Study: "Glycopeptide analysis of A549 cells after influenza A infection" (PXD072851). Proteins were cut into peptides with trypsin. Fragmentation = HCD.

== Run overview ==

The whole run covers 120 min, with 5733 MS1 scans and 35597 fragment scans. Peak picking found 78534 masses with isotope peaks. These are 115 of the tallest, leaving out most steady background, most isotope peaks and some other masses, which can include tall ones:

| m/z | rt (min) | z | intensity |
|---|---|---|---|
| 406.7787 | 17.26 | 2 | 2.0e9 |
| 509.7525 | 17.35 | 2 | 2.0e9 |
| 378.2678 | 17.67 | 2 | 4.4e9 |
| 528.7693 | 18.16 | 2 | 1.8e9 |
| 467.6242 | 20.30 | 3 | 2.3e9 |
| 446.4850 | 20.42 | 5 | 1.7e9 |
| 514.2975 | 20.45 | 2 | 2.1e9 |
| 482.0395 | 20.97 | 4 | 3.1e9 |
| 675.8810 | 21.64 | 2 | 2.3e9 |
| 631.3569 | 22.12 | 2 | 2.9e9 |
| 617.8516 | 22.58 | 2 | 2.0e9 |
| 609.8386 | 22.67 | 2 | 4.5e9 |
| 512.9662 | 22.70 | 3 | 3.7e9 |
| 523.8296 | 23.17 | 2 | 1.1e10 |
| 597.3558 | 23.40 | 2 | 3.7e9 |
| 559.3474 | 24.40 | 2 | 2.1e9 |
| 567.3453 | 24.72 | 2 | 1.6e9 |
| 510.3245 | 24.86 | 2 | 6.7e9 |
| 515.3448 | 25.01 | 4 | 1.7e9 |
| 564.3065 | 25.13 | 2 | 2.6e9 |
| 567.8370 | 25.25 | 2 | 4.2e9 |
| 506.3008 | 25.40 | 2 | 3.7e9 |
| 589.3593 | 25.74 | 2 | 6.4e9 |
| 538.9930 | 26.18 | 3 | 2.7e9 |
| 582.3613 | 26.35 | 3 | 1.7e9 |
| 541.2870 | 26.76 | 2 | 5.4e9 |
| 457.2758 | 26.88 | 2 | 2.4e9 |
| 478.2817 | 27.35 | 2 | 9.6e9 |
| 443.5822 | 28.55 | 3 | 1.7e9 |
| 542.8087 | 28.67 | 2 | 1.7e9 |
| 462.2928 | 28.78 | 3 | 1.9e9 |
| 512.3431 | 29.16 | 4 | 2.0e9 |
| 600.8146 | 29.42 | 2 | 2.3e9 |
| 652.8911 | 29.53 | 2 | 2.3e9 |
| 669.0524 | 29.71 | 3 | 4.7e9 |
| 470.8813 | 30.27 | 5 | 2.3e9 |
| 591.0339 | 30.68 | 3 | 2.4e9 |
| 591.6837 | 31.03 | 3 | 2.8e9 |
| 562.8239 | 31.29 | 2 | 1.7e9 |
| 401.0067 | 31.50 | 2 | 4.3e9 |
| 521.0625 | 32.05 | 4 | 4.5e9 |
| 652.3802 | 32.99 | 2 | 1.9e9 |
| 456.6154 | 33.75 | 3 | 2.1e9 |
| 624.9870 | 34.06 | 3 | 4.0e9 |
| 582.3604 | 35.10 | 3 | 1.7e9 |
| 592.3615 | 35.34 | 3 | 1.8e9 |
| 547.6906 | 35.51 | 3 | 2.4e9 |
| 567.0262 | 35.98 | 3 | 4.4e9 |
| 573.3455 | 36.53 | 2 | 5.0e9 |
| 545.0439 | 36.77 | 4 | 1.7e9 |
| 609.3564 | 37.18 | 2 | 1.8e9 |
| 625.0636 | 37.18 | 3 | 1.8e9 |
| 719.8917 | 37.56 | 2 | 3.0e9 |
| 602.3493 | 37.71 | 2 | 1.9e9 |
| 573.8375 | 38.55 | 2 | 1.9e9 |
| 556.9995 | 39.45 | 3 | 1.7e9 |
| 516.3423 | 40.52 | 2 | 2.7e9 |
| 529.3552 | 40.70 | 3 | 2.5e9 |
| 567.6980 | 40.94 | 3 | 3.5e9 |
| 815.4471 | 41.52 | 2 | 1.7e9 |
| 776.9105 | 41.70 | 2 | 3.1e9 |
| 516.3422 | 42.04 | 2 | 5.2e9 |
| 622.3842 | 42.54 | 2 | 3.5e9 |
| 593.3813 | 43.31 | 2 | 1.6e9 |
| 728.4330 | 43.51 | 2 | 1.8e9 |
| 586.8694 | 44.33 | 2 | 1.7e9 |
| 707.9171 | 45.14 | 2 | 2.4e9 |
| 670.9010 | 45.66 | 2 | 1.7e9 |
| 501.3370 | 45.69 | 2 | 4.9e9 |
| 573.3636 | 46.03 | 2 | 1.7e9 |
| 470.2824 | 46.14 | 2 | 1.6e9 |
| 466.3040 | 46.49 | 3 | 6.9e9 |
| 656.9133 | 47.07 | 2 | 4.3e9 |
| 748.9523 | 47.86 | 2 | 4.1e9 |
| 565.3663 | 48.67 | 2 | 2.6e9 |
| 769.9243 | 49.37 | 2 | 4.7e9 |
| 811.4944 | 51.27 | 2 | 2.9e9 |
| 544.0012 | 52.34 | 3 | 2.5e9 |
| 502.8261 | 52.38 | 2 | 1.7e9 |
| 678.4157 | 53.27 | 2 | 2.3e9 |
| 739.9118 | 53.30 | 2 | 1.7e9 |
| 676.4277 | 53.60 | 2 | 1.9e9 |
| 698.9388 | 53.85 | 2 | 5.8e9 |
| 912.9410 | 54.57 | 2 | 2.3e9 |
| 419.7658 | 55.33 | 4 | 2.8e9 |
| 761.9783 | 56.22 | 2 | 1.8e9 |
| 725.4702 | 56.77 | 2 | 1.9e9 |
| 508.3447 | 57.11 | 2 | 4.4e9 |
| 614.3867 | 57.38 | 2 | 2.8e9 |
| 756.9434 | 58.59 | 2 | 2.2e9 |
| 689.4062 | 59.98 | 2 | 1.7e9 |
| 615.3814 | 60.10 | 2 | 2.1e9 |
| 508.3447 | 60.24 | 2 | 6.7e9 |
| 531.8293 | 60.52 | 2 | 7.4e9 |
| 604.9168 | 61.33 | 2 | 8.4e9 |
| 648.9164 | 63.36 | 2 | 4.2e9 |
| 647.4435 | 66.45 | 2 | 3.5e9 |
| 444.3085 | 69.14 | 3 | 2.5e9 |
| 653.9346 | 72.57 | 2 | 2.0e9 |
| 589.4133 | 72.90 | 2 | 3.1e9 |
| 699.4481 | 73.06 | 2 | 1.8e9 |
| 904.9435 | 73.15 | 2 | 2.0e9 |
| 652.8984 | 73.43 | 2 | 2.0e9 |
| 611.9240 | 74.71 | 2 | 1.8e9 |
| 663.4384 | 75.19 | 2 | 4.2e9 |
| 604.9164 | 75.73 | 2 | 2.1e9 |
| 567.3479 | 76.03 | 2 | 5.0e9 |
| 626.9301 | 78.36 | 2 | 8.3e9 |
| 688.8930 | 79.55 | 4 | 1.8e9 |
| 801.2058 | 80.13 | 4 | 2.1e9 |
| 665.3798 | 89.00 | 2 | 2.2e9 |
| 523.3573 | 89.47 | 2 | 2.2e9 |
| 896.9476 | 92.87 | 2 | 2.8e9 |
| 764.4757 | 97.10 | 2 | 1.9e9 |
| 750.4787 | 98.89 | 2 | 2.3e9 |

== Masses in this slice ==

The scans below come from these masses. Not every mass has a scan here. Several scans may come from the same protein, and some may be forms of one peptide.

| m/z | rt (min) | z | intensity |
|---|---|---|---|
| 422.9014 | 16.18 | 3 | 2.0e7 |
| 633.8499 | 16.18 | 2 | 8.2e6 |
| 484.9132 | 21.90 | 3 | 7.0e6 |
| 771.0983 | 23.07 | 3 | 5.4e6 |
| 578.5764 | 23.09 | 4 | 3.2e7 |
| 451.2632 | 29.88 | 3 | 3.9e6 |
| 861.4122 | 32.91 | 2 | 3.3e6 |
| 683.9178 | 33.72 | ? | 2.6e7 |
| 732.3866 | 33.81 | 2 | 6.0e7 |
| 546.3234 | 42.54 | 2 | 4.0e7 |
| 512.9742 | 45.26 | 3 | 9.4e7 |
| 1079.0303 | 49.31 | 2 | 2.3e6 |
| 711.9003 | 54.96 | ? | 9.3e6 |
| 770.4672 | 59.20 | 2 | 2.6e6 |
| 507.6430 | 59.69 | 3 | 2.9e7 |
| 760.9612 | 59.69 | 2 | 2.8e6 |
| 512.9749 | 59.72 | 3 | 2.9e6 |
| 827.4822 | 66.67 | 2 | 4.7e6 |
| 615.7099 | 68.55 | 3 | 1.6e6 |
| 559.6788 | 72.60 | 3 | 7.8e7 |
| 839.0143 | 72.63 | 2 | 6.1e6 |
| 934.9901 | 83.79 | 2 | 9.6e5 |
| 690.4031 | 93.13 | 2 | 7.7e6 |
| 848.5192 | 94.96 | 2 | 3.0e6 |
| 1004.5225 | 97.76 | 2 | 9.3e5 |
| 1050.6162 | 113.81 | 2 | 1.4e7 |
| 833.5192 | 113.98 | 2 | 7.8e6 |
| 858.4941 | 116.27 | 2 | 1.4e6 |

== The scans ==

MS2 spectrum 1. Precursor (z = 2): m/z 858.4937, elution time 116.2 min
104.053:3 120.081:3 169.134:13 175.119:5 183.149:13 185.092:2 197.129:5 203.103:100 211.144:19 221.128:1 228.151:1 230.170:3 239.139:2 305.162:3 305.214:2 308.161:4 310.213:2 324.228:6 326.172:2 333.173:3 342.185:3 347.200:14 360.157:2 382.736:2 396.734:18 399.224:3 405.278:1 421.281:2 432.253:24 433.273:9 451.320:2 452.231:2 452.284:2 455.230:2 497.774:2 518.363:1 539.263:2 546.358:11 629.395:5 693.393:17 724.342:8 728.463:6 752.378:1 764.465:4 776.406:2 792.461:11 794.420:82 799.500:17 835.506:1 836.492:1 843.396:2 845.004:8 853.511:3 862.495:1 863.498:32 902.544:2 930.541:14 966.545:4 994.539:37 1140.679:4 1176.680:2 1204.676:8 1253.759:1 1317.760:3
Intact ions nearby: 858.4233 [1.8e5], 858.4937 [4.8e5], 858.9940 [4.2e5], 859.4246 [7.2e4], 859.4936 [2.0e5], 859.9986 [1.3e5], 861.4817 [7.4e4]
Ions assigned: 203.103 is y2 +PS | 399.224 is y4 +PV | 433.273 is b1 +[+304.2071]-Q | 546.358 is b2 +L | 693.393 is b3 +M[+15.9949] | 792.461 is b4 +V | 863.498 is b5 +A | 994.539 is b6 +M | 1204.676 is b8 +PL | 1317.760 is b9 +L | 185.092 is y2-H2O | 629.395 is b3-CH4SO | 728.463 is b4-CH4SO | 799.500 is b5-CH4SO | 930.541 is b6-CH4SO | 1140.679 is b8-CH4SO | 1253.759 is b9-CH4SO | 405.278 is a1 | 518.363 is a2 | 764.465 is a4 | 835.506 is a5 | 966.545 is a6 | 1176.680 is a8 | 169.134 is PV-CO internal | 183.149 is PL-CO internal | 197.129 is PV internal | 211.144 is PL internal | 310.213 is LPV internal | 324.228 is PLL internal | 342.185 is MPL internal | 421.281 is PLLP internal | 104.053 is imm. M | 305.214 is whole tag
Peptide: [+304.2071]-QLM[+15.9949]VAMPLLPVPS (99%)
Protein: PIH1 domain-containing protein 1 (PIH1D1, Q9NWS0)

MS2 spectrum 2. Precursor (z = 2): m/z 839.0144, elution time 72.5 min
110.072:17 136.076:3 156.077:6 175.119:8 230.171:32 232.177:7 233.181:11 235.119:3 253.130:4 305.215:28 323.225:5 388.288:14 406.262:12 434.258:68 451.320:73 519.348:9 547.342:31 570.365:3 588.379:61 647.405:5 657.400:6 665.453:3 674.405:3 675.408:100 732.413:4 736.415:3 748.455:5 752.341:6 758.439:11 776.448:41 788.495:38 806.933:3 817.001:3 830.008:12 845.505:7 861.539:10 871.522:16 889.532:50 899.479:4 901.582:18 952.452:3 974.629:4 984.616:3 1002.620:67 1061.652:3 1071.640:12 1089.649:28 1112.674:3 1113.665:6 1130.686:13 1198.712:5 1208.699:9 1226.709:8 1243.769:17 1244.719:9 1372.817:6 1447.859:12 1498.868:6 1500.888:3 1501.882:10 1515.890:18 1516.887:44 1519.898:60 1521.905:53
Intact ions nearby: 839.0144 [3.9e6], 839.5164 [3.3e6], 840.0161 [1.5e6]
Ions assigned: 451.320 is y1 +K[+304.2071] | 588.379 is y2 +H | 788.495 is y4 +LS | 901.582 is y5 +L | 1130.686 is y7 +QT | 1243.769 is y8 +I | 434.258 is b1 +[+304.2071]-E | 547.342 is b2 +I | 776.448 is b4 +QT | 889.532 is b5 +L | 1002.620 is b6 +L | 1089.649 is b7 +S | 1226.709 is b8 +H | 570.365 is y2-H2O | 657.400 is y3-H2O | 1112.674 is y7-H2O | 1113.665 is y7-NH3 | 758.439 is b4-H2O | 871.522 is b5-H2O | 1071.640 is b7-H2O | 1208.699 is b8-H2O | 406.262 is a1 | 519.348 is a2 | 647.405 is a3 | 748.455 is a4 | 861.539 is a5 | 1061.652 is a7 | 1198.712 is a8 | 830.008 is prec-H2O²⁺ | 110.072 is imm. H | 305.215 is whole tag
Peptide: [+304.2071]-EIQTLLSHK[+304.2071] (99%)
Protein: Nucleolar protein 14 (NOP14, P78316)

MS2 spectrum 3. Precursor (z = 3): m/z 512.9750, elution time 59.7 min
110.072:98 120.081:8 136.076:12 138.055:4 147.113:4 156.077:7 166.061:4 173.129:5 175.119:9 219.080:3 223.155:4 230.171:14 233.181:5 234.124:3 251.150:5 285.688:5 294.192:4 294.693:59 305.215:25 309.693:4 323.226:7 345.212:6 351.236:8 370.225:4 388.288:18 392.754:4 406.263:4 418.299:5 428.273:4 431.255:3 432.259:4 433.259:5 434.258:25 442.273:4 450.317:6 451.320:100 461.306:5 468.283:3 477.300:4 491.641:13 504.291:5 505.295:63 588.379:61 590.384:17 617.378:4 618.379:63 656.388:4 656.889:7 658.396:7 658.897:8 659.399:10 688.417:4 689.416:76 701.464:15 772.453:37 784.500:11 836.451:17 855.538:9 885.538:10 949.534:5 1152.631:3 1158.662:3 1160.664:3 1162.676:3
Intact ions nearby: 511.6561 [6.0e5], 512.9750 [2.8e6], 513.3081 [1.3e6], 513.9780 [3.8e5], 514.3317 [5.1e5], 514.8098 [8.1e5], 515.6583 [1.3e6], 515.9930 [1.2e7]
Ions assigned: 451.320 is y1 +K[+304.2071] | 588.379 is y2 +H | 294.693 is y2²⁺ | 701.464 is y3 +L | 351.236 is y3²⁺ | 434.258 is b1 +[+304.2071]-E | 505.295 is b2 +A | 618.379 is b3 +I | 689.416 is b4 +A | 836.451 is b5 +M[+15.9949] | 949.534 is b6 +L | 784.500 is y4-CH4SO | 855.538 is y5-CH4SO | 772.453 is b5-CH4SO | 885.538 is b6-CH4SO | 406.263 is a1 | 477.300 is a2 | 590.384 is a3 | 491.641 is prec-CH4SO³⁺ | 219.080 is AM[+15.9949] internal | 223.155 is LH-CO internal | 251.150 is LH internal | 110.072 is imm. H | 305.215 is whole tag
Peptide: [+304.2071]-EAIAM[+15.9949]LHK[+304.2071] (99%)
Protein: Cohesin subunit SA-2 (STAG2, Q8N3U4)

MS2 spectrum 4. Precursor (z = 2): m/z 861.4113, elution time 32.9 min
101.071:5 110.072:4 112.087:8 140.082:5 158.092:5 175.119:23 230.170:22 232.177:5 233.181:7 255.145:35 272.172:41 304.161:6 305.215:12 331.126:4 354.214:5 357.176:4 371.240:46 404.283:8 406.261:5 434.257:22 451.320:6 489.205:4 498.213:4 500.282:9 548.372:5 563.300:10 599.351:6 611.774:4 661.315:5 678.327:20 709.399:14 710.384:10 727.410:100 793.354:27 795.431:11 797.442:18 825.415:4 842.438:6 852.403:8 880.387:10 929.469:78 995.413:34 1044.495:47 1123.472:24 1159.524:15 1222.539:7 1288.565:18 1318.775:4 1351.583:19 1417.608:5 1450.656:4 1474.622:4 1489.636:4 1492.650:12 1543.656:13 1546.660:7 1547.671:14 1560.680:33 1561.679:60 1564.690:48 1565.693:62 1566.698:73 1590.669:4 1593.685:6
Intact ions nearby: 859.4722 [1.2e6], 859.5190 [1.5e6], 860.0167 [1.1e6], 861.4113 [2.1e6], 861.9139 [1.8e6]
Ions assigned: 175.119 is y1 +R | 272.172 is y2 +P | 371.240 is y3 +V | 500.282 is y4 +E | 599.351 is y5 +V | 727.410 is y6 +Q | 842.438 is y7 +D | 929.469 is y8 +S | 1044.495 is y9 +D | 1159.524 is y10 +D | 1288.565 is y11 +E | 434.257 is b1 +[+304.2071]-E | 563.300 is b2 +E | 678.327 is b3 +D | 793.354 is b4 +D | 880.387 is b5 +S | 995.413 is b6 +D | 1123.472 is b7 +Q | 1222.539 is b8 +V | 1351.583 is b9 +E | 1450.656 is b10 +V | 158.092 is y1-NH3 | 255.145 is y2-NH3 | 354.214 is y3-NH3 | 709.399 is y6-H2O | 710.384 is y6-NH3 | 825.415 is y7-NH3 | 406.261 is a1 | 852.403 is prec-H2O²⁺ | 331.126 is SDQ internal | 357.176 is QVE internal | 101.071 is imm. Q | 112.087 is imm. R-NH3 | 305.215 is whole tag
Peptide: [+304.2071]-EEDDSDQVEVPR (99%)
Protein: G patch domain-containing protein 1 (GPATCH1, Q9BRR8)

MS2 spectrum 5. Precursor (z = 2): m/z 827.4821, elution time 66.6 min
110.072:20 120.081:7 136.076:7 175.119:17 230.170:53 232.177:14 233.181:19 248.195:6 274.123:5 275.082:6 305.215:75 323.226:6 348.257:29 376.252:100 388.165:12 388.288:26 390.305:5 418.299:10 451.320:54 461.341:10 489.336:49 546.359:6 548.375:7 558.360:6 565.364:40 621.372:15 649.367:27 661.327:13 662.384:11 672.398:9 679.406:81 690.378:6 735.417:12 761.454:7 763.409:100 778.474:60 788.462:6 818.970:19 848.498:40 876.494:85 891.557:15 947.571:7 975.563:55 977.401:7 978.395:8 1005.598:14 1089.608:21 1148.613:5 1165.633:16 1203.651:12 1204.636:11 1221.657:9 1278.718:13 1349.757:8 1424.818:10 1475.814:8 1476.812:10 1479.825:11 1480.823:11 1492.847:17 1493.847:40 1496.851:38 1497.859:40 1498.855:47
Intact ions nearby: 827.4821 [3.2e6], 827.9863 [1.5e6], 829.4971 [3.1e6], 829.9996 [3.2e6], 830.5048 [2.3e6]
Ions assigned: 451.320 is y1 +K[+304.2071] | 565.364 is y2 +N | 679.406 is y3 +N | 778.474 is y4 +V | 891.557 is y5 +I | 1005.598 is y6 +N | 1165.633 is y7 +C[+57.0215] | 1278.718 is y8 +L | 376.252 is b1 +[+304.2071]-A | 489.336 is b2 +L | 649.367 is b3 +C[+57.0215] | 763.409 is b4 +N | 876.494 is b5 +I | 975.563 is b6 +V | 1089.608 is b7 +N | 1203.651 is b8 +N | 662.384 is y3-NH3 | 761.454 is y4-NH3 | 1148.613 is y7-NH3 | 348.257 is a1 | 461.341 is a2 | 621.372 is a3 | 735.417 is a4 | 848.498 is a5 | 947.571 is a6 | 818.970 is prec-NH3²⁺ | 274.123 is LC[+57.0215] internal | 275.082 is C[+57.0215]N internal | 388.165 is LC[+57.0215]N internal | 305.215 is whole tag
Peptide: [+304.2071]-ALC[+57.0215]NIVNNK[+304.2071] (99%)
Protein: Checkpoint protein HUS1 (HUS1, O60921)

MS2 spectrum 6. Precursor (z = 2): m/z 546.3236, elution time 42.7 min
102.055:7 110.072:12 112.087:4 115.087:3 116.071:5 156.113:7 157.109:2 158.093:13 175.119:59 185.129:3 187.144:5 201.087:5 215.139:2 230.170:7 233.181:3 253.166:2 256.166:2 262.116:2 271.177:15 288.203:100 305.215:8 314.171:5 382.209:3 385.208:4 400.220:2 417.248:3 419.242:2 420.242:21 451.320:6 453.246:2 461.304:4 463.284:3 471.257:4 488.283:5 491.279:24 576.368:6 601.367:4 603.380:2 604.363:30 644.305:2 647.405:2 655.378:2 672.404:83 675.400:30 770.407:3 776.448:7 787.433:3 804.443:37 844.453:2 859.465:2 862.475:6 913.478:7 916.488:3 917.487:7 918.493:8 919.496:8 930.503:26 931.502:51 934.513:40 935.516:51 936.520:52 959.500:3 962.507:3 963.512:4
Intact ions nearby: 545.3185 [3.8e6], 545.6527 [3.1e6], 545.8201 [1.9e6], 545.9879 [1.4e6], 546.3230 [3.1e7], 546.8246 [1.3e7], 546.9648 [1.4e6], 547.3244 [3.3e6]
Ions assigned: 175.119 is y1 +R | 288.203 is y2 +I | 417.248 is y3 +E | 488.283 is y4 +A | 601.367 is y5 +I | 672.404 is y6 +A | 420.242 is b1 +[+304.2071]-D | 491.279 is b2 +A | 604.363 is b3 +I | 675.400 is b4 +A | 804.443 is b5 +E | 157.109 is y1-H2O | 158.093 is y1-NH3 | 271.177 is y2-NH3 | 400.220 is y3-NH3 | 471.257 is y4-NH3 | 655.378 is y6-NH3 | 463.284 is a2 | 576.368 is a3 | 647.405 is a4 | 776.448 is a5 | 185.129 is AI internal | 201.087 is AE internal | 256.166 is AIA internal | 314.171 is IAE internal | 385.208 is AIAE internal | 102.055 is imm. E | 112.087 is imm. R-NH3 | 305.215 is whole tag
Peptide: [+304.2071]-DAIAEIR (99%)
Protein: Cohesin subunit SA-2 (STAG2, Q8N3U4) (or a close relative)

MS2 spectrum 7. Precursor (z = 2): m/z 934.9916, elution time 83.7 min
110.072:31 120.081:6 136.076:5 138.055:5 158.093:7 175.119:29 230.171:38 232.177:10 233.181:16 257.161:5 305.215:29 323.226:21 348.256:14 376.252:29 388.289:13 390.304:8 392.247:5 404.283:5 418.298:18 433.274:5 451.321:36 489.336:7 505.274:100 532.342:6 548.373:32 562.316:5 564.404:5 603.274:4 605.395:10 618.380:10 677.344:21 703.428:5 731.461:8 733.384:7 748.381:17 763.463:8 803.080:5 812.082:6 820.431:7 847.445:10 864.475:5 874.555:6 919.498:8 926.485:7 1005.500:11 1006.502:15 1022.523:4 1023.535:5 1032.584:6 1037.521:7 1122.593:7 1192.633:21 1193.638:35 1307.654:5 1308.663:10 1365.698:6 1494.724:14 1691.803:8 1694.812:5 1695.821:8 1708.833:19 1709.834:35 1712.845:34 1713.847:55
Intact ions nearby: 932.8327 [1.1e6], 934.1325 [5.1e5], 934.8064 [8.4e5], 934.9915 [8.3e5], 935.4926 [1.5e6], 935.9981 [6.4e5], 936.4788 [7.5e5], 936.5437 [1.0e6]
Ions assigned: 175.119 is y1 +R | 505.274 is y5 | 733.384 is y7 +LD | 1022.523 is y9 +W[+3.9949]V | 1192.633 is y11 +AV | 1307.654 is y12 +D | 376.252 is b1 +[+304.2071]-A | 433.274 is b2 +G | 562.316 is b3 +E | 677.344 is b4 +D | 748.381 is b5 +A | 847.445 is b6 +V | 1037.521 is b7 +W[+3.9949] | 158.093 is y1-NH3 | 257.161 is y2-NH3 | 603.274 is y6-NH3 | 1005.500 is y9-NH3 | 348.256 is a1 | 305.215 is whole tag
Peptide: [+304.2071]-AGEDAVW[+3.9949]VLDSGSVR (90%)
Protein: Sulfhydryl oxidase 2 (QSOX2, Q6ZRP7)

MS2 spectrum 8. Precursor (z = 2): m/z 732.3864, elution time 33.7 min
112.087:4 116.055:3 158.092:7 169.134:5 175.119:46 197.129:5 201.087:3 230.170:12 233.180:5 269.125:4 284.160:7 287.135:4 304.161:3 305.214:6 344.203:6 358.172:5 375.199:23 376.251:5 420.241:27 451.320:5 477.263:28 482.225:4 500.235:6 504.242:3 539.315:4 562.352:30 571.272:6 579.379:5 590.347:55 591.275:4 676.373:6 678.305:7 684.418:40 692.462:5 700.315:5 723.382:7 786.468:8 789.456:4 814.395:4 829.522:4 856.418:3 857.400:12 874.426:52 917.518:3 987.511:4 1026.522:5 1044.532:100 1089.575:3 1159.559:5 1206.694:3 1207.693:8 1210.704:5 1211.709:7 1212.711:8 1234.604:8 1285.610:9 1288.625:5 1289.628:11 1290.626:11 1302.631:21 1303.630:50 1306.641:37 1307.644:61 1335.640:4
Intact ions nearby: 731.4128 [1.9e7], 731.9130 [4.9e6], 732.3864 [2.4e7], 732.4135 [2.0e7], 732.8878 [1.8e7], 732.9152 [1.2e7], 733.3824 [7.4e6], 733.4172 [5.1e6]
Ions assigned: 175.119 is y1 +R | 304.161 is y2 +E | 375.199 is y3 +A | 504.242 is y4 +E | 591.275 is y5 +S | 678.305 is y6 +S | 874.426 is y8 +PV | 987.511 is y9 +I | 1044.532 is y10 +G | 420.241 is b1 +[+304.2071]-D | 477.263 is b2 +G | 590.347 is b3 +I | 786.468 is b5 +PV | 1089.575 is b8 +SSE | 158.092 is y1-NH3 | 287.135 is y2-NH3 | 358.172 is y3-NH3 | 856.418 is y8-H2O | 857.400 is y8-NH3 | 1026.522 is y10-H2O | 562.352 is a3 | 723.382 is prec-H2O²⁺ | 169.134 is PV-CO internal | 197.129 is PV internal | 201.087 is EA internal | 284.160 is PVS internal | 500.235 is PVSSE internal | 571.272 is PVSSEA internal | 112.087 is imm. R-NH3 | 305.214 is whole tag
Peptide: [+304.2071]-DGIPVSSEAER (99%)
Protein: Endoplasmic reticulum-Golgi intermediate compartment protein 3 (ERGIC3, Q9Y282)

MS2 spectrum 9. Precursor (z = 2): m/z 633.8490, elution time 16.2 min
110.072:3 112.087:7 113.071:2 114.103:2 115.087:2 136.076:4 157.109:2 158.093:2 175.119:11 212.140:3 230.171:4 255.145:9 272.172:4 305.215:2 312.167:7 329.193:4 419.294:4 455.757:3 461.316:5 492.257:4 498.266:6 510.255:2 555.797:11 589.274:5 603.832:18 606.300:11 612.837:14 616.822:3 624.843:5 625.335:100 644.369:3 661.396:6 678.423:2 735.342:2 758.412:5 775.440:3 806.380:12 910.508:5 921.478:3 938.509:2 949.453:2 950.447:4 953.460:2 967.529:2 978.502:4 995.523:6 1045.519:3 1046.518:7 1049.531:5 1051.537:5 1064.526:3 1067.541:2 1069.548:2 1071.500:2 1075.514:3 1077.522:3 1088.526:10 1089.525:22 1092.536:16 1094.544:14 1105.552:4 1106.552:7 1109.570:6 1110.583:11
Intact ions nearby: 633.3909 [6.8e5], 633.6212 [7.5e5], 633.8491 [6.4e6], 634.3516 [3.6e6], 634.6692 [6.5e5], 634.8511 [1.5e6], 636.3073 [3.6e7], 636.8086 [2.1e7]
Ions assigned: 175.119 is y1 +R | 272.172 is y2 +P | 329.193 is y3 +G | 492.257 is y4 +Y | 606.300 is y5 +N | 735.342 is y6 +E | 806.380 is y7 +A | 461.316 is b1 +[+304.2071]-R | 661.396 is b3 +AE | 775.440 is b4 +N | 938.509 is b5 +Y | 995.523 is b6 +G | 498.266 is b6²⁺ | 157.109 is y1-H2O | 158.093 is y1-NH3 | 255.145 is y2-NH3 | 312.167 is y3-NH3 | 589.274 is y5-NH3 | 644.369 is b3-NH3 | 758.412 is b4-NH3 | 921.478 is b5-NH3 | 978.502 is b6-NH3 | 910.508 is a5 | 967.529 is a6 | 624.843 is prec-H2O²⁺ | 625.335 is prec-NH3²⁺ | 112.087 is imm. R-NH3 | 136.076 is imm. Y | 305.215 is whole tag
Peptide: [+304.2071]-RAENYGPR (99%)
Protein: Intracellular hyaluronan-binding protein 4 (HABP4, Q5JVS0)

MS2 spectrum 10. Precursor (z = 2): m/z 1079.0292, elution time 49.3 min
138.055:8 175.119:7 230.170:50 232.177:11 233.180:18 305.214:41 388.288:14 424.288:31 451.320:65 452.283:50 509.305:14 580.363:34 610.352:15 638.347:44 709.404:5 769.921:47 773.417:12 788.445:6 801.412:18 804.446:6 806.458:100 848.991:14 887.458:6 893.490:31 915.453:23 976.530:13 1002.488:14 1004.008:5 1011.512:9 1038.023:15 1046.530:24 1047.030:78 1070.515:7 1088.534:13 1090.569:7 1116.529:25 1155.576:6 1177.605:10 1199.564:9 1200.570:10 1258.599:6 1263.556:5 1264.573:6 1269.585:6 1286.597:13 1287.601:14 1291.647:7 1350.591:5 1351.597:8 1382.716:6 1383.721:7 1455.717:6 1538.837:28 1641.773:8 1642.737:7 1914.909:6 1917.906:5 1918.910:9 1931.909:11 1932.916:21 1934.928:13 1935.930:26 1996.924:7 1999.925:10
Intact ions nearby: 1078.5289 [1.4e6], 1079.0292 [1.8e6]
Ions assigned: 451.320 is y1 +K[+304.2071] | 580.363 is y2 +E | 709.404 is y3 +E | 806.458 is y4 +P | 893.490 is y5 +S | 452.283 is b1 +[+304.2071]-F | 509.305 is b2 +G | 638.347 is b3 +E | 801.412 is b4 +Y | 915.453 is b5 +N | 1002.488 is b6 +S | 1116.529 is b7 +N | 1263.556 is b8 +M[+15.9949] | 1350.591 is b9 +S | 788.445 is y4-H2O | 976.530 is y6-CH4SO | 1090.569 is y7-CH4SO | 1177.605 is y8-CH4SO | 1291.647 is y9-CH4SO | 1199.564 is b8-CH4SO | 1286.597 is b9-CH4SO | 424.288 is a1 | 610.352 is a3 | 773.417 is a4 | 887.458 is a5 | 1088.534 is a7 | 1046.530 is prec-CH4SO²⁺ | 305.214 is whole tag | 1047.030 is prec-CH4SO²⁺ isotope | 1200.570 is b8-CH4SO isotope | 1287.601 is b9-CH4SO isotope | 1351.597 is b9 isotope
Peptide: [+304.2071]-FGEYNSNM[+15.9949]SPEEK[+304.2071] picked at isotope +1 (99%)
Protein: Nucleolar protein 14 (NOP14, P78316)

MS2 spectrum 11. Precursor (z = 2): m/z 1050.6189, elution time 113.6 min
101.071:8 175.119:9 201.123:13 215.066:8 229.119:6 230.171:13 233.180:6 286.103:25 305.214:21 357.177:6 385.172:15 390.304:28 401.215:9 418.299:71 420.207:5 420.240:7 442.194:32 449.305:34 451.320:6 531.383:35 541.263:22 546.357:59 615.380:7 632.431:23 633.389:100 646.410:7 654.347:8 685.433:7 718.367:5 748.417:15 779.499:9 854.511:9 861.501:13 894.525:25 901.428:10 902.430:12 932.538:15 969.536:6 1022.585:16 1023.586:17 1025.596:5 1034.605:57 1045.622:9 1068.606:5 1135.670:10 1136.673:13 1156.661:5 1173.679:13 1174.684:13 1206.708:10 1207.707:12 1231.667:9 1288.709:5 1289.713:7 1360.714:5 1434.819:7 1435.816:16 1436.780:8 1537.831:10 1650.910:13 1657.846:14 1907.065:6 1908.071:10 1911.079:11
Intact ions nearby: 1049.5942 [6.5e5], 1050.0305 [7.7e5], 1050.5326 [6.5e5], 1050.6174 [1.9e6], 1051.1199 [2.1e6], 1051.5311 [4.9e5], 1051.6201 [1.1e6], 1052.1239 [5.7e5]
Ions assigned: nothing assigned
Peptide: unidentified

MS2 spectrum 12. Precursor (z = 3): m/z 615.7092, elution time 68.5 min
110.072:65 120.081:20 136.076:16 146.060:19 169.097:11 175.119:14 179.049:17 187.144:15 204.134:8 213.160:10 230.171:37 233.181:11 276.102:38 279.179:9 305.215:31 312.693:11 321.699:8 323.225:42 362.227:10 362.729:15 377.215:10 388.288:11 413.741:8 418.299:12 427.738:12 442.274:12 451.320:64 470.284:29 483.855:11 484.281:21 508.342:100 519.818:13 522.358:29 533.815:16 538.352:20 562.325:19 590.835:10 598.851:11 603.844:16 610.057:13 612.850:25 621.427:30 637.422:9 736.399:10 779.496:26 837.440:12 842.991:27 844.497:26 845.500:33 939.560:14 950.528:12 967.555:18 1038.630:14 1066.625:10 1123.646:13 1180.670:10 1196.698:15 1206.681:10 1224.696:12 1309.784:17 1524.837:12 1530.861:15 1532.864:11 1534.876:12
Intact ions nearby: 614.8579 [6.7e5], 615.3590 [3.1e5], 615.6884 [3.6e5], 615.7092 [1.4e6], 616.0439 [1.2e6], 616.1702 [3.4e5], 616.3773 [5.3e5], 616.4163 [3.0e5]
Ions assigned: 451.320 is y1 +K[+304.2071] | 508.342 is y2 +G | 621.427 is y3 +I | 779.496 is y5 +GT | 312.693 is b2²⁺ +[+304.2071]-RY | 377.215 is b3²⁺ +E | 427.738 is b4²⁺ +T | 967.555 is b5 +L | 484.281 is b5²⁺ | 1066.625 is b6 +V | 533.815 is b6²⁺ | 1123.646 is b7 +G | 562.325 is b7²⁺ | 1224.696 is b8 +T | 612.850 is b8²⁺ | 736.399 is b3-NH3 | 837.440 is b4-NH3 | 950.528 is b5-NH3 | 1206.681 is b8-H2O | 603.844 is b8-H2O²⁺ | 939.560 is a5 | 1038.630 is a6 | 1196.698 is a8 | 136.076 is imm. Y | 305.215 is whole tag
Peptide: [+304.2071]-RYETLVGTIGK[+304.2071] (99%)
Protein: M-phase phosphoprotein 6 (MPHOSPH6, Q99547)

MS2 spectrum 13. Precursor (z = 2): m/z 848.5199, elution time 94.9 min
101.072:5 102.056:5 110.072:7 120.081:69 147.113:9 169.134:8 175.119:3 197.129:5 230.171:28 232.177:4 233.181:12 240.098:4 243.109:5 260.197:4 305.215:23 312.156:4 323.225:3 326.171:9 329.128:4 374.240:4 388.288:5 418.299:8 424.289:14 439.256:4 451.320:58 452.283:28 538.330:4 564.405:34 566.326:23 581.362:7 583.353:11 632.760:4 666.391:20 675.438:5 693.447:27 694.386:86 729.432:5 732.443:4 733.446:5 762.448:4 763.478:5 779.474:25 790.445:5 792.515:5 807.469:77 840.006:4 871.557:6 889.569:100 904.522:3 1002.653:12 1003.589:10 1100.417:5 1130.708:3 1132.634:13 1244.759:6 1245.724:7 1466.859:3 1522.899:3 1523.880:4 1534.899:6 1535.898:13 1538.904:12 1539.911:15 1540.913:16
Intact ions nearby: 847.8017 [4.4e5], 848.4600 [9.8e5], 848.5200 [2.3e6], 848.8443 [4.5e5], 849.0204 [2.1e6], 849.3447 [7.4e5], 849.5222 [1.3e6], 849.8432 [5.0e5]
Ions assigned: 451.320 is y1 +K[+304.2071] | 564.405 is y2 +L | 693.447 is y3 +E | 792.515 is y4 +V | 889.569 is y5 +P | 1002.653 is y6 +L | 1130.708 is y7 +Q | 1244.759 is y8 +N | 452.283 is b1 +[+304.2071]-F | 566.326 is b2 +N | 694.386 is b3 +Q | 807.469 is b4 +L | 904.522 is b5 +P | 1003.589 is b6 +V | 1132.634 is b7 +E | 1245.724 is b8 +L | 675.438 is y3-H2O | 871.557 is y5-H2O | 790.445 is b4-NH3 | 424.289 is a1 | 538.330 is a2 | 666.391 is a3 | 779.474 is a4 | 840.006 is prec-NH3²⁺ | 169.134 is PV-CO internal | 197.129 is PV internal | 243.109 is NQ internal | 326.171 is PVE internal | 439.256 is LPVE internal | 101.072 is imm. Q | 102.056 is imm. E | 120.081 is imm. F | 305.215 is whole tag
Peptide: [+304.2071]-FNQLPVELK[+304.2071] (99%)
Protein: Palmitoyl-protein thioesterase ABHD10, mitochondrial (ABHD10, Q9NUJ1)

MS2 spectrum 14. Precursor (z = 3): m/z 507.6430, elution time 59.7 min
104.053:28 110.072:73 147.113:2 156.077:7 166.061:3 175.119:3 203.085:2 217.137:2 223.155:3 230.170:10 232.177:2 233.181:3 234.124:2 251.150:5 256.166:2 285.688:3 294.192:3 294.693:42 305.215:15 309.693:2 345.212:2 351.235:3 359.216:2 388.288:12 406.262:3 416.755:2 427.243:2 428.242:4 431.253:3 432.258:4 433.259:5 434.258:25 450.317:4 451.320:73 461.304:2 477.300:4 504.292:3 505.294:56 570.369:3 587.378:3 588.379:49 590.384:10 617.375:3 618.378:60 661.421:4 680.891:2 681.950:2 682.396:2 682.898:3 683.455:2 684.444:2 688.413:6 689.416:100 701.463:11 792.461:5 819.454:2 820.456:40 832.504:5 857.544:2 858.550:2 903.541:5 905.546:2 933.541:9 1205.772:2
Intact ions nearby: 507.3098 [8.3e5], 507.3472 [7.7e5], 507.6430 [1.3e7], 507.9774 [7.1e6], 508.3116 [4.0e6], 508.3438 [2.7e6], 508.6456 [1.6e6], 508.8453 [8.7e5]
Compared with scan 3, the neutral mass is about 16.00 Da lighter. Shared peaks include scan 3's b2, b3, b4, y1, y2, y2²⁺, y3 and y3²⁺. Moved by the same mass: that scan's b5 to 820.456, b6 to 933.541.
Ions assigned: 451.320 is y1 +K[+304.2071] | 588.379 is y2 +H | 294.693 is y2²⁺ | 701.463 is y3 +L | 351.235 is y3²⁺ | 832.504 is y4 +M | 416.755 is y4²⁺ | 903.541 is y5 +A | 434.258 is b1 +[+304.2071]-E | 505.294 is b2 +A | 618.378 is b3 +I | 689.416 is b4 +A | 820.456 is b5 +M | 933.541 is b6 +L | 570.369 is y2-H2O | 683.455 is y3-H2O | 406.262 is a1 | 477.300 is a2 | 590.384 is a3 | 661.421 is a4 | 792.461 is a5 | 905.546 is a6 | 203.085 is AM internal | 223.155 is LH-CO internal | 251.150 is LH internal | 256.166 is AIA internal | 104.053 is imm. M | 110.072 is imm. H | 305.215 is whole tag
Peptide: [+304.2071]-EAIAMLHK[+304.2071] (99%)
Protein: Cohesin subunit SA-2 (STAG2, Q8N3U4)

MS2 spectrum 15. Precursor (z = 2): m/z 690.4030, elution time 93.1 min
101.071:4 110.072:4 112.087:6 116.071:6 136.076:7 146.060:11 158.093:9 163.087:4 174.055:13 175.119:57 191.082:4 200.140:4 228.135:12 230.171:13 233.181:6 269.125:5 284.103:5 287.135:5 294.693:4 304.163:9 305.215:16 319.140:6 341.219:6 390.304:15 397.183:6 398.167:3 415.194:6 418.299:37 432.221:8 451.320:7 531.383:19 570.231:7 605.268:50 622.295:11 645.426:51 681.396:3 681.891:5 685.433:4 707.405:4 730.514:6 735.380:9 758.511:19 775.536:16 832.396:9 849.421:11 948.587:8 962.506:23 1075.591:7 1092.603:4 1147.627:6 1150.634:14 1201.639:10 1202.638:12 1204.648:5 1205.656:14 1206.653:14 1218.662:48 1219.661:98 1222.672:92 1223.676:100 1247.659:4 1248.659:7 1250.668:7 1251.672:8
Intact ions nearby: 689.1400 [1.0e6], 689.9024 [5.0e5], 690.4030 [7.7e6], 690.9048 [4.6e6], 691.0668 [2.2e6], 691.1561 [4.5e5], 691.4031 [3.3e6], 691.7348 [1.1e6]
Ions assigned: 175.119 is y1 +R | 304.163 is y2 +E | 432.221 is y3 +Q | 622.295 is y4 +W[+3.9949] | 735.380 is y5 +I | 849.421 is y6 +N | 962.506 is y7 +L | 418.299 is b1 +[+304.2071]-L | 531.383 is b2 +L | 645.426 is b3 +N | 758.511 is b4 +I | 948.587 is b5 +W[+3.9949] | 158.093 is y1-NH3 | 287.135 is y2-NH3 | 415.194 is y3-NH3 | 605.268 is y4-NH3 | 832.396 is y6-NH3 | 390.304 is a1 | 730.514 is a4 | 681.396 is prec-H2O²⁺ | 681.891 is prec-NH3²⁺ | 341.219 is LNI internal | 101.071 is imm. Q | 112.087 is imm. R-NH3 | 305.215 is whole tag
Peptide: [+304.2071]-LLNIW[+3.9949]QER (90%)
Protein: Regulation of nuclear pre-mRNA domain-containing protein 1B (RPRD1B, Q9NQG5)

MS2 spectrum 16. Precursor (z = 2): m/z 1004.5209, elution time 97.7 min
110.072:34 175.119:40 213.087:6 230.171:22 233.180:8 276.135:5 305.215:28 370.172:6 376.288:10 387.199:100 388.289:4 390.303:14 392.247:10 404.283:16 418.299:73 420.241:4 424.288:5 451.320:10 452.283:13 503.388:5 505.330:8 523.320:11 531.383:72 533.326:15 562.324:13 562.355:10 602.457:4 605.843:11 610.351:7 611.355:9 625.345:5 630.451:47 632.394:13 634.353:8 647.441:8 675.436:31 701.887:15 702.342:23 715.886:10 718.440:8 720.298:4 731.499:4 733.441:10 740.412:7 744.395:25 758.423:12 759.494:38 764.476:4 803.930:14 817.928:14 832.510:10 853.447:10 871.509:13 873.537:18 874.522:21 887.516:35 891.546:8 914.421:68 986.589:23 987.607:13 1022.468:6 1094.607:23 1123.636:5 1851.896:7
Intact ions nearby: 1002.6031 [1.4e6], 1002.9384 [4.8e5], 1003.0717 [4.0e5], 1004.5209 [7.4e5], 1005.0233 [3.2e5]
Ions assigned: 175.119 is y1 +R | 387.199 is y3 +PD | 702.342 is y6 +SLD | 914.421 is y8 +PD | 404.283 is b1 +[+304.2071]-V | 533.326 is b2 +E | 632.394 is b3 +V | 733.441 is b4 +T | 832.510 is b5 +V | 1094.607 is b7 +FD | 370.172 is y3-NH3 | 376.288 is a1 | 505.330 is a2 | 305.215 is whole tag
Peptide: [+304.2071]-VEVTVFDPDSLDPDR (90%)
Protein: Endoplasmic reticulum-Golgi intermediate compartment protein 3 (ERGIC3, Q9Y282)

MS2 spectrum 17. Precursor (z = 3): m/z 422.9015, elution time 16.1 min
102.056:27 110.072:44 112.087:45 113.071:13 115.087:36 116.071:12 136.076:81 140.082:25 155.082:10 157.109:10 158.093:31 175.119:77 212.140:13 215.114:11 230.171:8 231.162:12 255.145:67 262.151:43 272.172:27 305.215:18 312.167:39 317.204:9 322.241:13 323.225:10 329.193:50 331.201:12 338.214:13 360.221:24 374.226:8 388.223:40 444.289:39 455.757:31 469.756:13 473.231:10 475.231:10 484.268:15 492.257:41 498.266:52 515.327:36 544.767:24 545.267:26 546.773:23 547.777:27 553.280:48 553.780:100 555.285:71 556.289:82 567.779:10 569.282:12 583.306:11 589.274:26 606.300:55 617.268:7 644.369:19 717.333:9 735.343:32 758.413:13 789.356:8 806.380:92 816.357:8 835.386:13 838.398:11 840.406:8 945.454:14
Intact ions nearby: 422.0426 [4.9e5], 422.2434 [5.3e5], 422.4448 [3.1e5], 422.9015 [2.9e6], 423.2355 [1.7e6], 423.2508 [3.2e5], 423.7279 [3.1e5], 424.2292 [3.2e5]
The same neutral mass as scan 9, at another charge and at about the same time. Shared peaks include that scan's b6²⁺, y1, y2, y3, y4, y5, y6 and y7.
Ions assigned: 175.119 is y1 +R | 272.172 is y2 +P | 329.193 is y3 +G | 492.257 is y4 +Y | 606.300 is y5 +N | 735.343 is y6 +E | 806.380 is y7 +A | 231.162 is b1²⁺ +[+304.2071]-R | 331.201 is b3²⁺ +AE | 388.223 is b4²⁺ +N | 469.756 is b5²⁺ +Y | 498.266 is b6²⁺ +G | 157.109 is y1-H2O | 158.093 is y1-NH3 | 255.145 is y2-NH3 | 312.167 is y3-NH3 | 475.231 is y4-NH3 | 589.274 is y5-NH3 | 717.333 is y6-H2O | 789.356 is y7-NH3 | 515.327 is b2-NH3 | 644.369 is b3-NH3 | 758.413 is b4-NH3 | 155.082 is GP internal | 102.056 is imm. E | 112.087 is imm. R-NH3 | 136.076 is imm. Y | 305.215 is whole tag
Peptide: [+304.2071]-RAENYGPR (99%)
Protein: Intracellular hyaluronan-binding protein 4 (HABP4, Q5JVS0)

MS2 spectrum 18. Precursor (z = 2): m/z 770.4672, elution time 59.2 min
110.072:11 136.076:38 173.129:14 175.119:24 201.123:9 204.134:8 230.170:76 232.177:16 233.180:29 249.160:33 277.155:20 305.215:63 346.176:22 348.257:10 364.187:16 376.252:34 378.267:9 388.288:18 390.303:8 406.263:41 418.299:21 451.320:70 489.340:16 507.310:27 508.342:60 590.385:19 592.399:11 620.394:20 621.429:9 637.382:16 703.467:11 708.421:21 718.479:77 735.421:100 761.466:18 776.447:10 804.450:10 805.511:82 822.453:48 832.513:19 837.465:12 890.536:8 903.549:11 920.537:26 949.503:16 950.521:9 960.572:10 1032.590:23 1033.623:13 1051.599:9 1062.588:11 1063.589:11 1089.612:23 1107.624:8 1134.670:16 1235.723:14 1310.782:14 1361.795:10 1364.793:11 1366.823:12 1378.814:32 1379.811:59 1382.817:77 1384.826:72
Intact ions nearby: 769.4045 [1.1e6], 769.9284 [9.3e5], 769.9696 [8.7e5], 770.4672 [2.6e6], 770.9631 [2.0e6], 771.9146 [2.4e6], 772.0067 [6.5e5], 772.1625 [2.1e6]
Ions assigned: 451.320 is y1 +K[+304.2071] | 508.342 is y2 +G | 621.429 is y3 +L | 718.479 is y4 +P | 805.511 is y5 +S | 920.537 is y6 +D | 1033.623 is y7 +L | 1134.670 is y8 +T | 406.263 is b1 +[+304.2071]-T | 507.310 is b2 +T | 620.394 is b3 +L | 735.421 is b4 +D | 822.453 is b5 +S | 1032.590 is b7 +PL | 1089.612 is b8 +G | 804.450 is b5-H2O | 378.267 is a1 | 592.399 is a3 | 761.466 is prec-H2O²⁺ | 305.215 is whole tag
Peptide: [+304.2071]-TTLDSPLGK[+304.2071] (99%)
Protein: Methylated-DNA--protein-cysteine methyltransferase (MGMT, P16455)

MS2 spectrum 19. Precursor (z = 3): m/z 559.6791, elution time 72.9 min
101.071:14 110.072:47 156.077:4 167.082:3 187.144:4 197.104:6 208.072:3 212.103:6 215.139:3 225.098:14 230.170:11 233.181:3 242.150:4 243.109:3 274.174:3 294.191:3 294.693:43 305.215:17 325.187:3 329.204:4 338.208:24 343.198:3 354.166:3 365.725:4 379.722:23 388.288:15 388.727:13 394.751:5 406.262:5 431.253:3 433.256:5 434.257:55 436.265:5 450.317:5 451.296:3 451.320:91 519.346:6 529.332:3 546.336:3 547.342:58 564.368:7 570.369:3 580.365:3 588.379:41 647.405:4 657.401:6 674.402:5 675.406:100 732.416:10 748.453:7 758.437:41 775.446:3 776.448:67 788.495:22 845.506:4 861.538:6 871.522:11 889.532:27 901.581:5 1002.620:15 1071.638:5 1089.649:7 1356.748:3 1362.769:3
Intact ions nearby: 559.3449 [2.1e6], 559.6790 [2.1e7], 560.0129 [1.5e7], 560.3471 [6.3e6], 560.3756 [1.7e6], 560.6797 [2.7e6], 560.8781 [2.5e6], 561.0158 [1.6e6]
Same neutral mass as scan 2, in a different charge state and at about the same time. The peaks in common include that scan's b4, b5, b6, b7, y1, y2, y4 and y5.
Ions assigned: 451.320 is y1 +K[+304.2071] | 588.379 is y2 +H | 294.693 is y2²⁺ | 338.208 is y3²⁺ +S | 788.495 is y4 +L | 394.751 is y4²⁺ | 901.581 is y5 +L | 451.296 is y5²⁺ | 434.257 is b1 +[+304.2071]-E | 547.342 is b2 +I | 675.406 is b3 +Q | 776.448 is b4 +T | 889.532 is b5 +L | 1002.620 is b6 +L | 1089.649 is b7 +S | 570.369 is y2-H2O | 657.401 is y3-H2O | 329.204 is y3-H2O²⁺ | 529.332 is b2-H2O | 758.437 is b4-H2O | 871.522 is b5-H2O | 1071.638 is b7-H2O | 406.262 is a1 | 519.346 is a2 | 647.405 is a3 | 748.453 is a4 | 861.538 is a5 | 187.144 is TL-CO internal | 197.104 is SH-CO internal | 215.139 is TL internal | 225.098 is SH internal | 242.150 is IQ internal | 325.187 is IQT-H2O internal | 343.198 is IQT internal | 101.071 is imm. Q | 110.072 is imm. H | 305.215 is whole tag
Peptide: [+304.2071]-EIQTLLSHK[+304.2071] (99%)
Protein: Nucleolar protein 14 (NOP14, P78316)

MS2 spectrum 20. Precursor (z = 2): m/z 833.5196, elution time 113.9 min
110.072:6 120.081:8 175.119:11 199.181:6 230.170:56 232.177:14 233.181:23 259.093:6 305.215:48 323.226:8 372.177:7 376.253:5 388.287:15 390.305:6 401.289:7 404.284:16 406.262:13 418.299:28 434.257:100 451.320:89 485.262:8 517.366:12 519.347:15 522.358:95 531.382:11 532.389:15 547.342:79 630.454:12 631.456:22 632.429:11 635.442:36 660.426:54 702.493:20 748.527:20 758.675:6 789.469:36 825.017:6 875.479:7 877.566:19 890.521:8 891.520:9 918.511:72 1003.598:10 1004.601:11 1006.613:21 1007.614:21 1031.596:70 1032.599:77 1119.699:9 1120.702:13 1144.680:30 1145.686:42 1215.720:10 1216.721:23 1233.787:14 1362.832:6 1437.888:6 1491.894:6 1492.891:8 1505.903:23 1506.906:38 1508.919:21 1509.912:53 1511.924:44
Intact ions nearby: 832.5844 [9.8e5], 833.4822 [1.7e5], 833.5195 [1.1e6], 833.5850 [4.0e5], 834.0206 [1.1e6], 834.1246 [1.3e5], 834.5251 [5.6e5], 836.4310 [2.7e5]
Ions assigned: 451.320 is y1 +K[+304.2071] | 522.358 is y2 +A | 635.442 is y3 +I | 748.527 is y4 +L | 877.566 is y5 +E | 1006.613 is y6 +E | 1119.699 is y7 +I | 434.257 is b1 +[+304.2071]-E | 547.342 is b2 +L | 660.426 is b3 +I | 789.469 is b4 +E | 918.511 is b5 +E | 1031.596 is b6 +L | 1144.680 is b7 +I | 1215.720 is b8 +A | 406.262 is a1 | 519.347 is a2 | 632.429 is a3 | 890.521 is a5 | 1003.598 is a6 | 259.093 is EE internal | 372.177 is IEE internal | 485.262 is LIEE internal | 305.215 is whole tag | 891.520 is a5 isotope | 1004.601 is a6 isotope | 1007.614 is y6 isotope | 1032.599 is b6 isotope | 1145.686 is b7 isotope
Peptide: [+304.2071]-ELIEELIAK[+304.2071] (99%)
Protein: Nucleolar protein 14 (NOP14, P78316)

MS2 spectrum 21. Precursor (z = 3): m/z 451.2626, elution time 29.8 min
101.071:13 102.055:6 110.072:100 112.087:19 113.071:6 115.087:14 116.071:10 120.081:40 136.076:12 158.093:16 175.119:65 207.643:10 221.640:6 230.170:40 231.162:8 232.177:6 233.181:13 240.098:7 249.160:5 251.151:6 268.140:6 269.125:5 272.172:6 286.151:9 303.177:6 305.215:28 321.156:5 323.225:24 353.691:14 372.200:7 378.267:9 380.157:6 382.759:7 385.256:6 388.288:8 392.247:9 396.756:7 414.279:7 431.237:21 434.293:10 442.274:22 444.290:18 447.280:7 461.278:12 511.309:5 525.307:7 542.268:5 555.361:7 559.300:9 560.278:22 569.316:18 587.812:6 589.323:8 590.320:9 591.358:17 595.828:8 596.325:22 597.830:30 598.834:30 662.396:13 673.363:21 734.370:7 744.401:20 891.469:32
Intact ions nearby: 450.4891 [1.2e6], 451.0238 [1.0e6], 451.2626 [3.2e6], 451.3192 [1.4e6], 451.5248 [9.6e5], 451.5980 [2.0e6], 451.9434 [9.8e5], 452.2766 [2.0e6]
Ions assigned: 175.119 is y1 +R | 303.177 is y2 +Q | 431.237 is y3 +Q | 560.278 is y4 +E | 673.363 is y5 +L | 744.401 is y6 +A | 891.469 is y7 +F | 231.162 is b1²⁺ +[+304.2071]-R | 396.756 is b4²⁺ +FAL | 461.278 is b5²⁺ +E | 525.307 is b6²⁺ +Q | 158.093 is y1-NH3 | 286.151 is y2-NH3 | 542.268 is y4-H2O | 591.358 is b2-NH3 | 662.396 is b3-NH3 | 101.071 is imm. Q | 102.055 is imm. E | 112.087 is imm. R-NH3 | 120.081 is imm. F | 305.215 is whole tag
Peptide: [+304.2071]-RFALEQQR (99%)
Protein: Nucleolar protein 14 (NOP14, P78316)

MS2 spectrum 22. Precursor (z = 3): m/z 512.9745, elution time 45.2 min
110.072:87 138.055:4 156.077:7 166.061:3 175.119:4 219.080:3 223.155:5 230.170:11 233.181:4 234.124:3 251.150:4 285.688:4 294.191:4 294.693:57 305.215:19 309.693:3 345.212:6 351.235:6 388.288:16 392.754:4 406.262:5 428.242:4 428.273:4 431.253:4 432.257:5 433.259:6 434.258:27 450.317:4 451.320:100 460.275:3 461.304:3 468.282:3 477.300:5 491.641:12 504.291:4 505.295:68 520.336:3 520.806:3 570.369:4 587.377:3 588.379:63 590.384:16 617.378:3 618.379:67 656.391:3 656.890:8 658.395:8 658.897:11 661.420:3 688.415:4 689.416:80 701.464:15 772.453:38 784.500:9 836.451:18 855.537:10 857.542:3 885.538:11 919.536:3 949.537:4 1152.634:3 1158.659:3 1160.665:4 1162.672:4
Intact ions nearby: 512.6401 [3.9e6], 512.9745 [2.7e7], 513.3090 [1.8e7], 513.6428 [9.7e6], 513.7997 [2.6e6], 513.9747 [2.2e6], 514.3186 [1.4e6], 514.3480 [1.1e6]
The same precursor as scan 3, but 15 min earlier. Recurring here: that scan's b4, b5, b6, y1, y2, y2²⁺, y3 and y3²⁺.
Ions assigned: 451.320 is y1 +K[+304.2071] | 588.379 is y2 +H | 294.693 is y2²⁺ | 701.464 is y3 +L | 351.235 is y3²⁺ | 919.536 is y5 +AM[+15.9949] | 460.275 is y5²⁺ | 434.258 is b1 +[+304.2071]-E | 505.295 is b2 +A | 618.379 is b3 +I | 689.416 is b4 +A | 836.451 is b5 +M[+15.9949] | 949.537 is b6 +L | 570.369 is y2-H2O | 784.500 is y4-CH4SO | 855.537 is y5-CH4SO | 428.273 is y5-CH4SO²⁺ | 772.453 is b5-CH4SO | 885.538 is b6-CH4SO | 406.262 is a1 | 477.300 is a2 | 590.384 is a3 | 661.420 is a4 | 491.641 is prec-CH4SO³⁺ | 219.080 is AM[+15.9949] internal | 223.155 is LH-CO internal | 251.150 is LH internal | 110.072 is imm. H | 305.215 is whole tag
Peptide: [+304.2071]-EAIAM[+15.9949]LHK[+304.2071] (99%)
Protein: Cohesin subunit SA-2 (STAG2, Q8N3U4)

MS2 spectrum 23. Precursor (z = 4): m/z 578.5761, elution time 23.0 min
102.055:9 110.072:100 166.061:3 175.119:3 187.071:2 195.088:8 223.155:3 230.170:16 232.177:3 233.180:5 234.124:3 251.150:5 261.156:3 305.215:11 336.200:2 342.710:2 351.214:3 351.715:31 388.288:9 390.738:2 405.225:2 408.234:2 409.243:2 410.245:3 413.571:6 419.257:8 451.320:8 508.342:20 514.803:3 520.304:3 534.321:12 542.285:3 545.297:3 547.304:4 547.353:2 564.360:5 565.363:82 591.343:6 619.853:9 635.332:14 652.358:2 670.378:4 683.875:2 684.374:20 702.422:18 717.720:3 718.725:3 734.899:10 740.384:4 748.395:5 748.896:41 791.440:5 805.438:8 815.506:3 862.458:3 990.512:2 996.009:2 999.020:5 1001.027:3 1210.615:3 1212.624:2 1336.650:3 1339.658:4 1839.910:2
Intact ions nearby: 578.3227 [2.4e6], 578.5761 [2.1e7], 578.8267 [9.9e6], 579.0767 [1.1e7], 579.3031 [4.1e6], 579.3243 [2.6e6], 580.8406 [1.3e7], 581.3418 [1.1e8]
Ions assigned: 451.320 is y1 +K[+304.2071] | 508.342 is y2 +G | 565.363 is y3 +G | 702.422 is y4 +H | 351.715 is y4²⁺ | 815.506 is y5 +L | 419.257 is b1 +[+304.2071]-N | 520.304 is b2 +T | 635.332 is b3 +D | 534.321 is b4²⁺ +K[+304.2071] | 591.343 is b5²⁺ +N | 619.853 is b6²⁺ +G | 684.374 is b7²⁺ +E | 748.896 is b8²⁺ +E | 805.438 is b9²⁺ +L | 547.353 is y3-H2O | 740.384 is b8-NH3²⁺ | 187.071 is GE internal | 195.088 is HG internal | 223.155 is LH-CO internal | 251.150 is LH internal | 102.055 is imm. E | 110.072 is imm. H | 305.215 is whole tag
Peptide: [+304.2071]-NTDK[+304.2071]NGEELHGGK[+304.2071] (99%)
Protein: Vacuolar protein sorting-associated protein 35 (VPS35, Q96QK1)

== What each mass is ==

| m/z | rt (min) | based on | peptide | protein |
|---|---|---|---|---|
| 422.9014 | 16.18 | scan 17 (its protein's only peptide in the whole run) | [+304.2071]-RAENYGPR | HABP4 (rests on one peptide) |
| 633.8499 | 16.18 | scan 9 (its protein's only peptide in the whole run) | [+304.2071]-RAENYGPR | HABP4 (rests on one peptide) |
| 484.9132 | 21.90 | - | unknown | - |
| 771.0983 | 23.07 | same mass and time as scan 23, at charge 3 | [+304.2071]-NTDK[+304.2071]NGEELHGGK[+304.2071] | VPS35 |
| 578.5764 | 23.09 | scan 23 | [+304.2071]-NTDK[+304.2071]NGEELHGGK[+304.2071] | VPS35 |
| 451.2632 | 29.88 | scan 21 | [+304.2071]-RFALEQQR | NOP14 |
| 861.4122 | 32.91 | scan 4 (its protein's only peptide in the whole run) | [+304.2071]-EEDDSDQVEVPR | GPATCH1 (rests on one peptide) |
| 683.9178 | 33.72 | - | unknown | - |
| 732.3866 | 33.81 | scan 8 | [+304.2071]-DGIPVSSEAER | ERGIC3 |
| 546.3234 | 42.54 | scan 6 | [+304.2071]-DAIAEIR | STAG2 (or a close relative) |
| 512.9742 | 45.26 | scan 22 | [+304.2071]-EAIAM[+15.9949]LHK[+304.2071] | STAG2 |
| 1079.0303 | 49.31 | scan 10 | [+304.2071]-FGEYNSNM[+15.9949]SPEEK[+304.2071] picked at isotope +1 | NOP14 |
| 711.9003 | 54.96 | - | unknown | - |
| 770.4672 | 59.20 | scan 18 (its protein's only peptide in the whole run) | [+304.2071]-TTLDSPLGK[+304.2071] | MGMT (rests on one peptide) |
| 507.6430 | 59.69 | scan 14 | [+304.2071]-EAIAMLHK[+304.2071] | STAG2 |
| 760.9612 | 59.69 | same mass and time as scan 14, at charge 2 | [+304.2071]-EAIAMLHK[+304.2071] | STAG2 |
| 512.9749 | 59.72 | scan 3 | [+304.2071]-EAIAM[+15.9949]LHK[+304.2071] | STAG2 |
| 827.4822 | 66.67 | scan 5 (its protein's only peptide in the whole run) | [+304.2071]-ALC[+57.0215]NIVNNK[+304.2071] | HUS1 (rests on one peptide) |
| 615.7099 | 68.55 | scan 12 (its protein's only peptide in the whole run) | [+304.2071]-RYETLVGTIGK[+304.2071] | MPHOSPH6 (rests on one peptide) |
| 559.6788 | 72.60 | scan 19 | [+304.2071]-EIQTLLSHK[+304.2071] | NOP14 |
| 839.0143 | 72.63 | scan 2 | [+304.2071]-EIQTLLSHK[+304.2071] | NOP14 |
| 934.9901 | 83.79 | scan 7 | [+304.2071]-AGEDAVW[+3.9949]VLDSGSVR | QSOX2 |
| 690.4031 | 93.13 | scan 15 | [+304.2071]-LLNIW[+3.9949]QER | RPRD1B |
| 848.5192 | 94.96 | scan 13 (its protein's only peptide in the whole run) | [+304.2071]-FNQLPVELK[+304.2071] | ABHD10 (rests on one peptide) |
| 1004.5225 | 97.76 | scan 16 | [+304.2071]-VEVTVFDPDSLDPDR | ERGIC3 |
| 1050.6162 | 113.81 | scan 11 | unknown | - |
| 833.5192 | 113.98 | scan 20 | [+304.2071]-ELIEELIAK[+304.2071] | NOP14 |
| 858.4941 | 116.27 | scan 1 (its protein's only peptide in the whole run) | [+304.2071]-QLM[+15.9949]VAMPLLPVPS | PIH1D1 (rests on one peptide) |

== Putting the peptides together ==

- Scans 2, 10, 19, 20 and 21: 4 peptides of Nucleolar protein 14 (NOP14, P78316). These scans cover residues 88-100, 104-111, 191-199 and 227-235 of its 857 residues.
- Scans 3, 6, 14 and 22: 2 peptides of Cohesin subunit SA-2 (STAG2, Q8N3U4). These scans cover residues 299-305 and 968-975 of its 1231 residues. 1 of the peptides could also come from a close relative.
- Scans 8 and 16: 2 peptides of Endoplasmic reticulum-Golgi intermediate compartment protein 3 (ERGIC3, Q9Y282). These scans cover residues 111-121 and 127-141 of its 383 residues.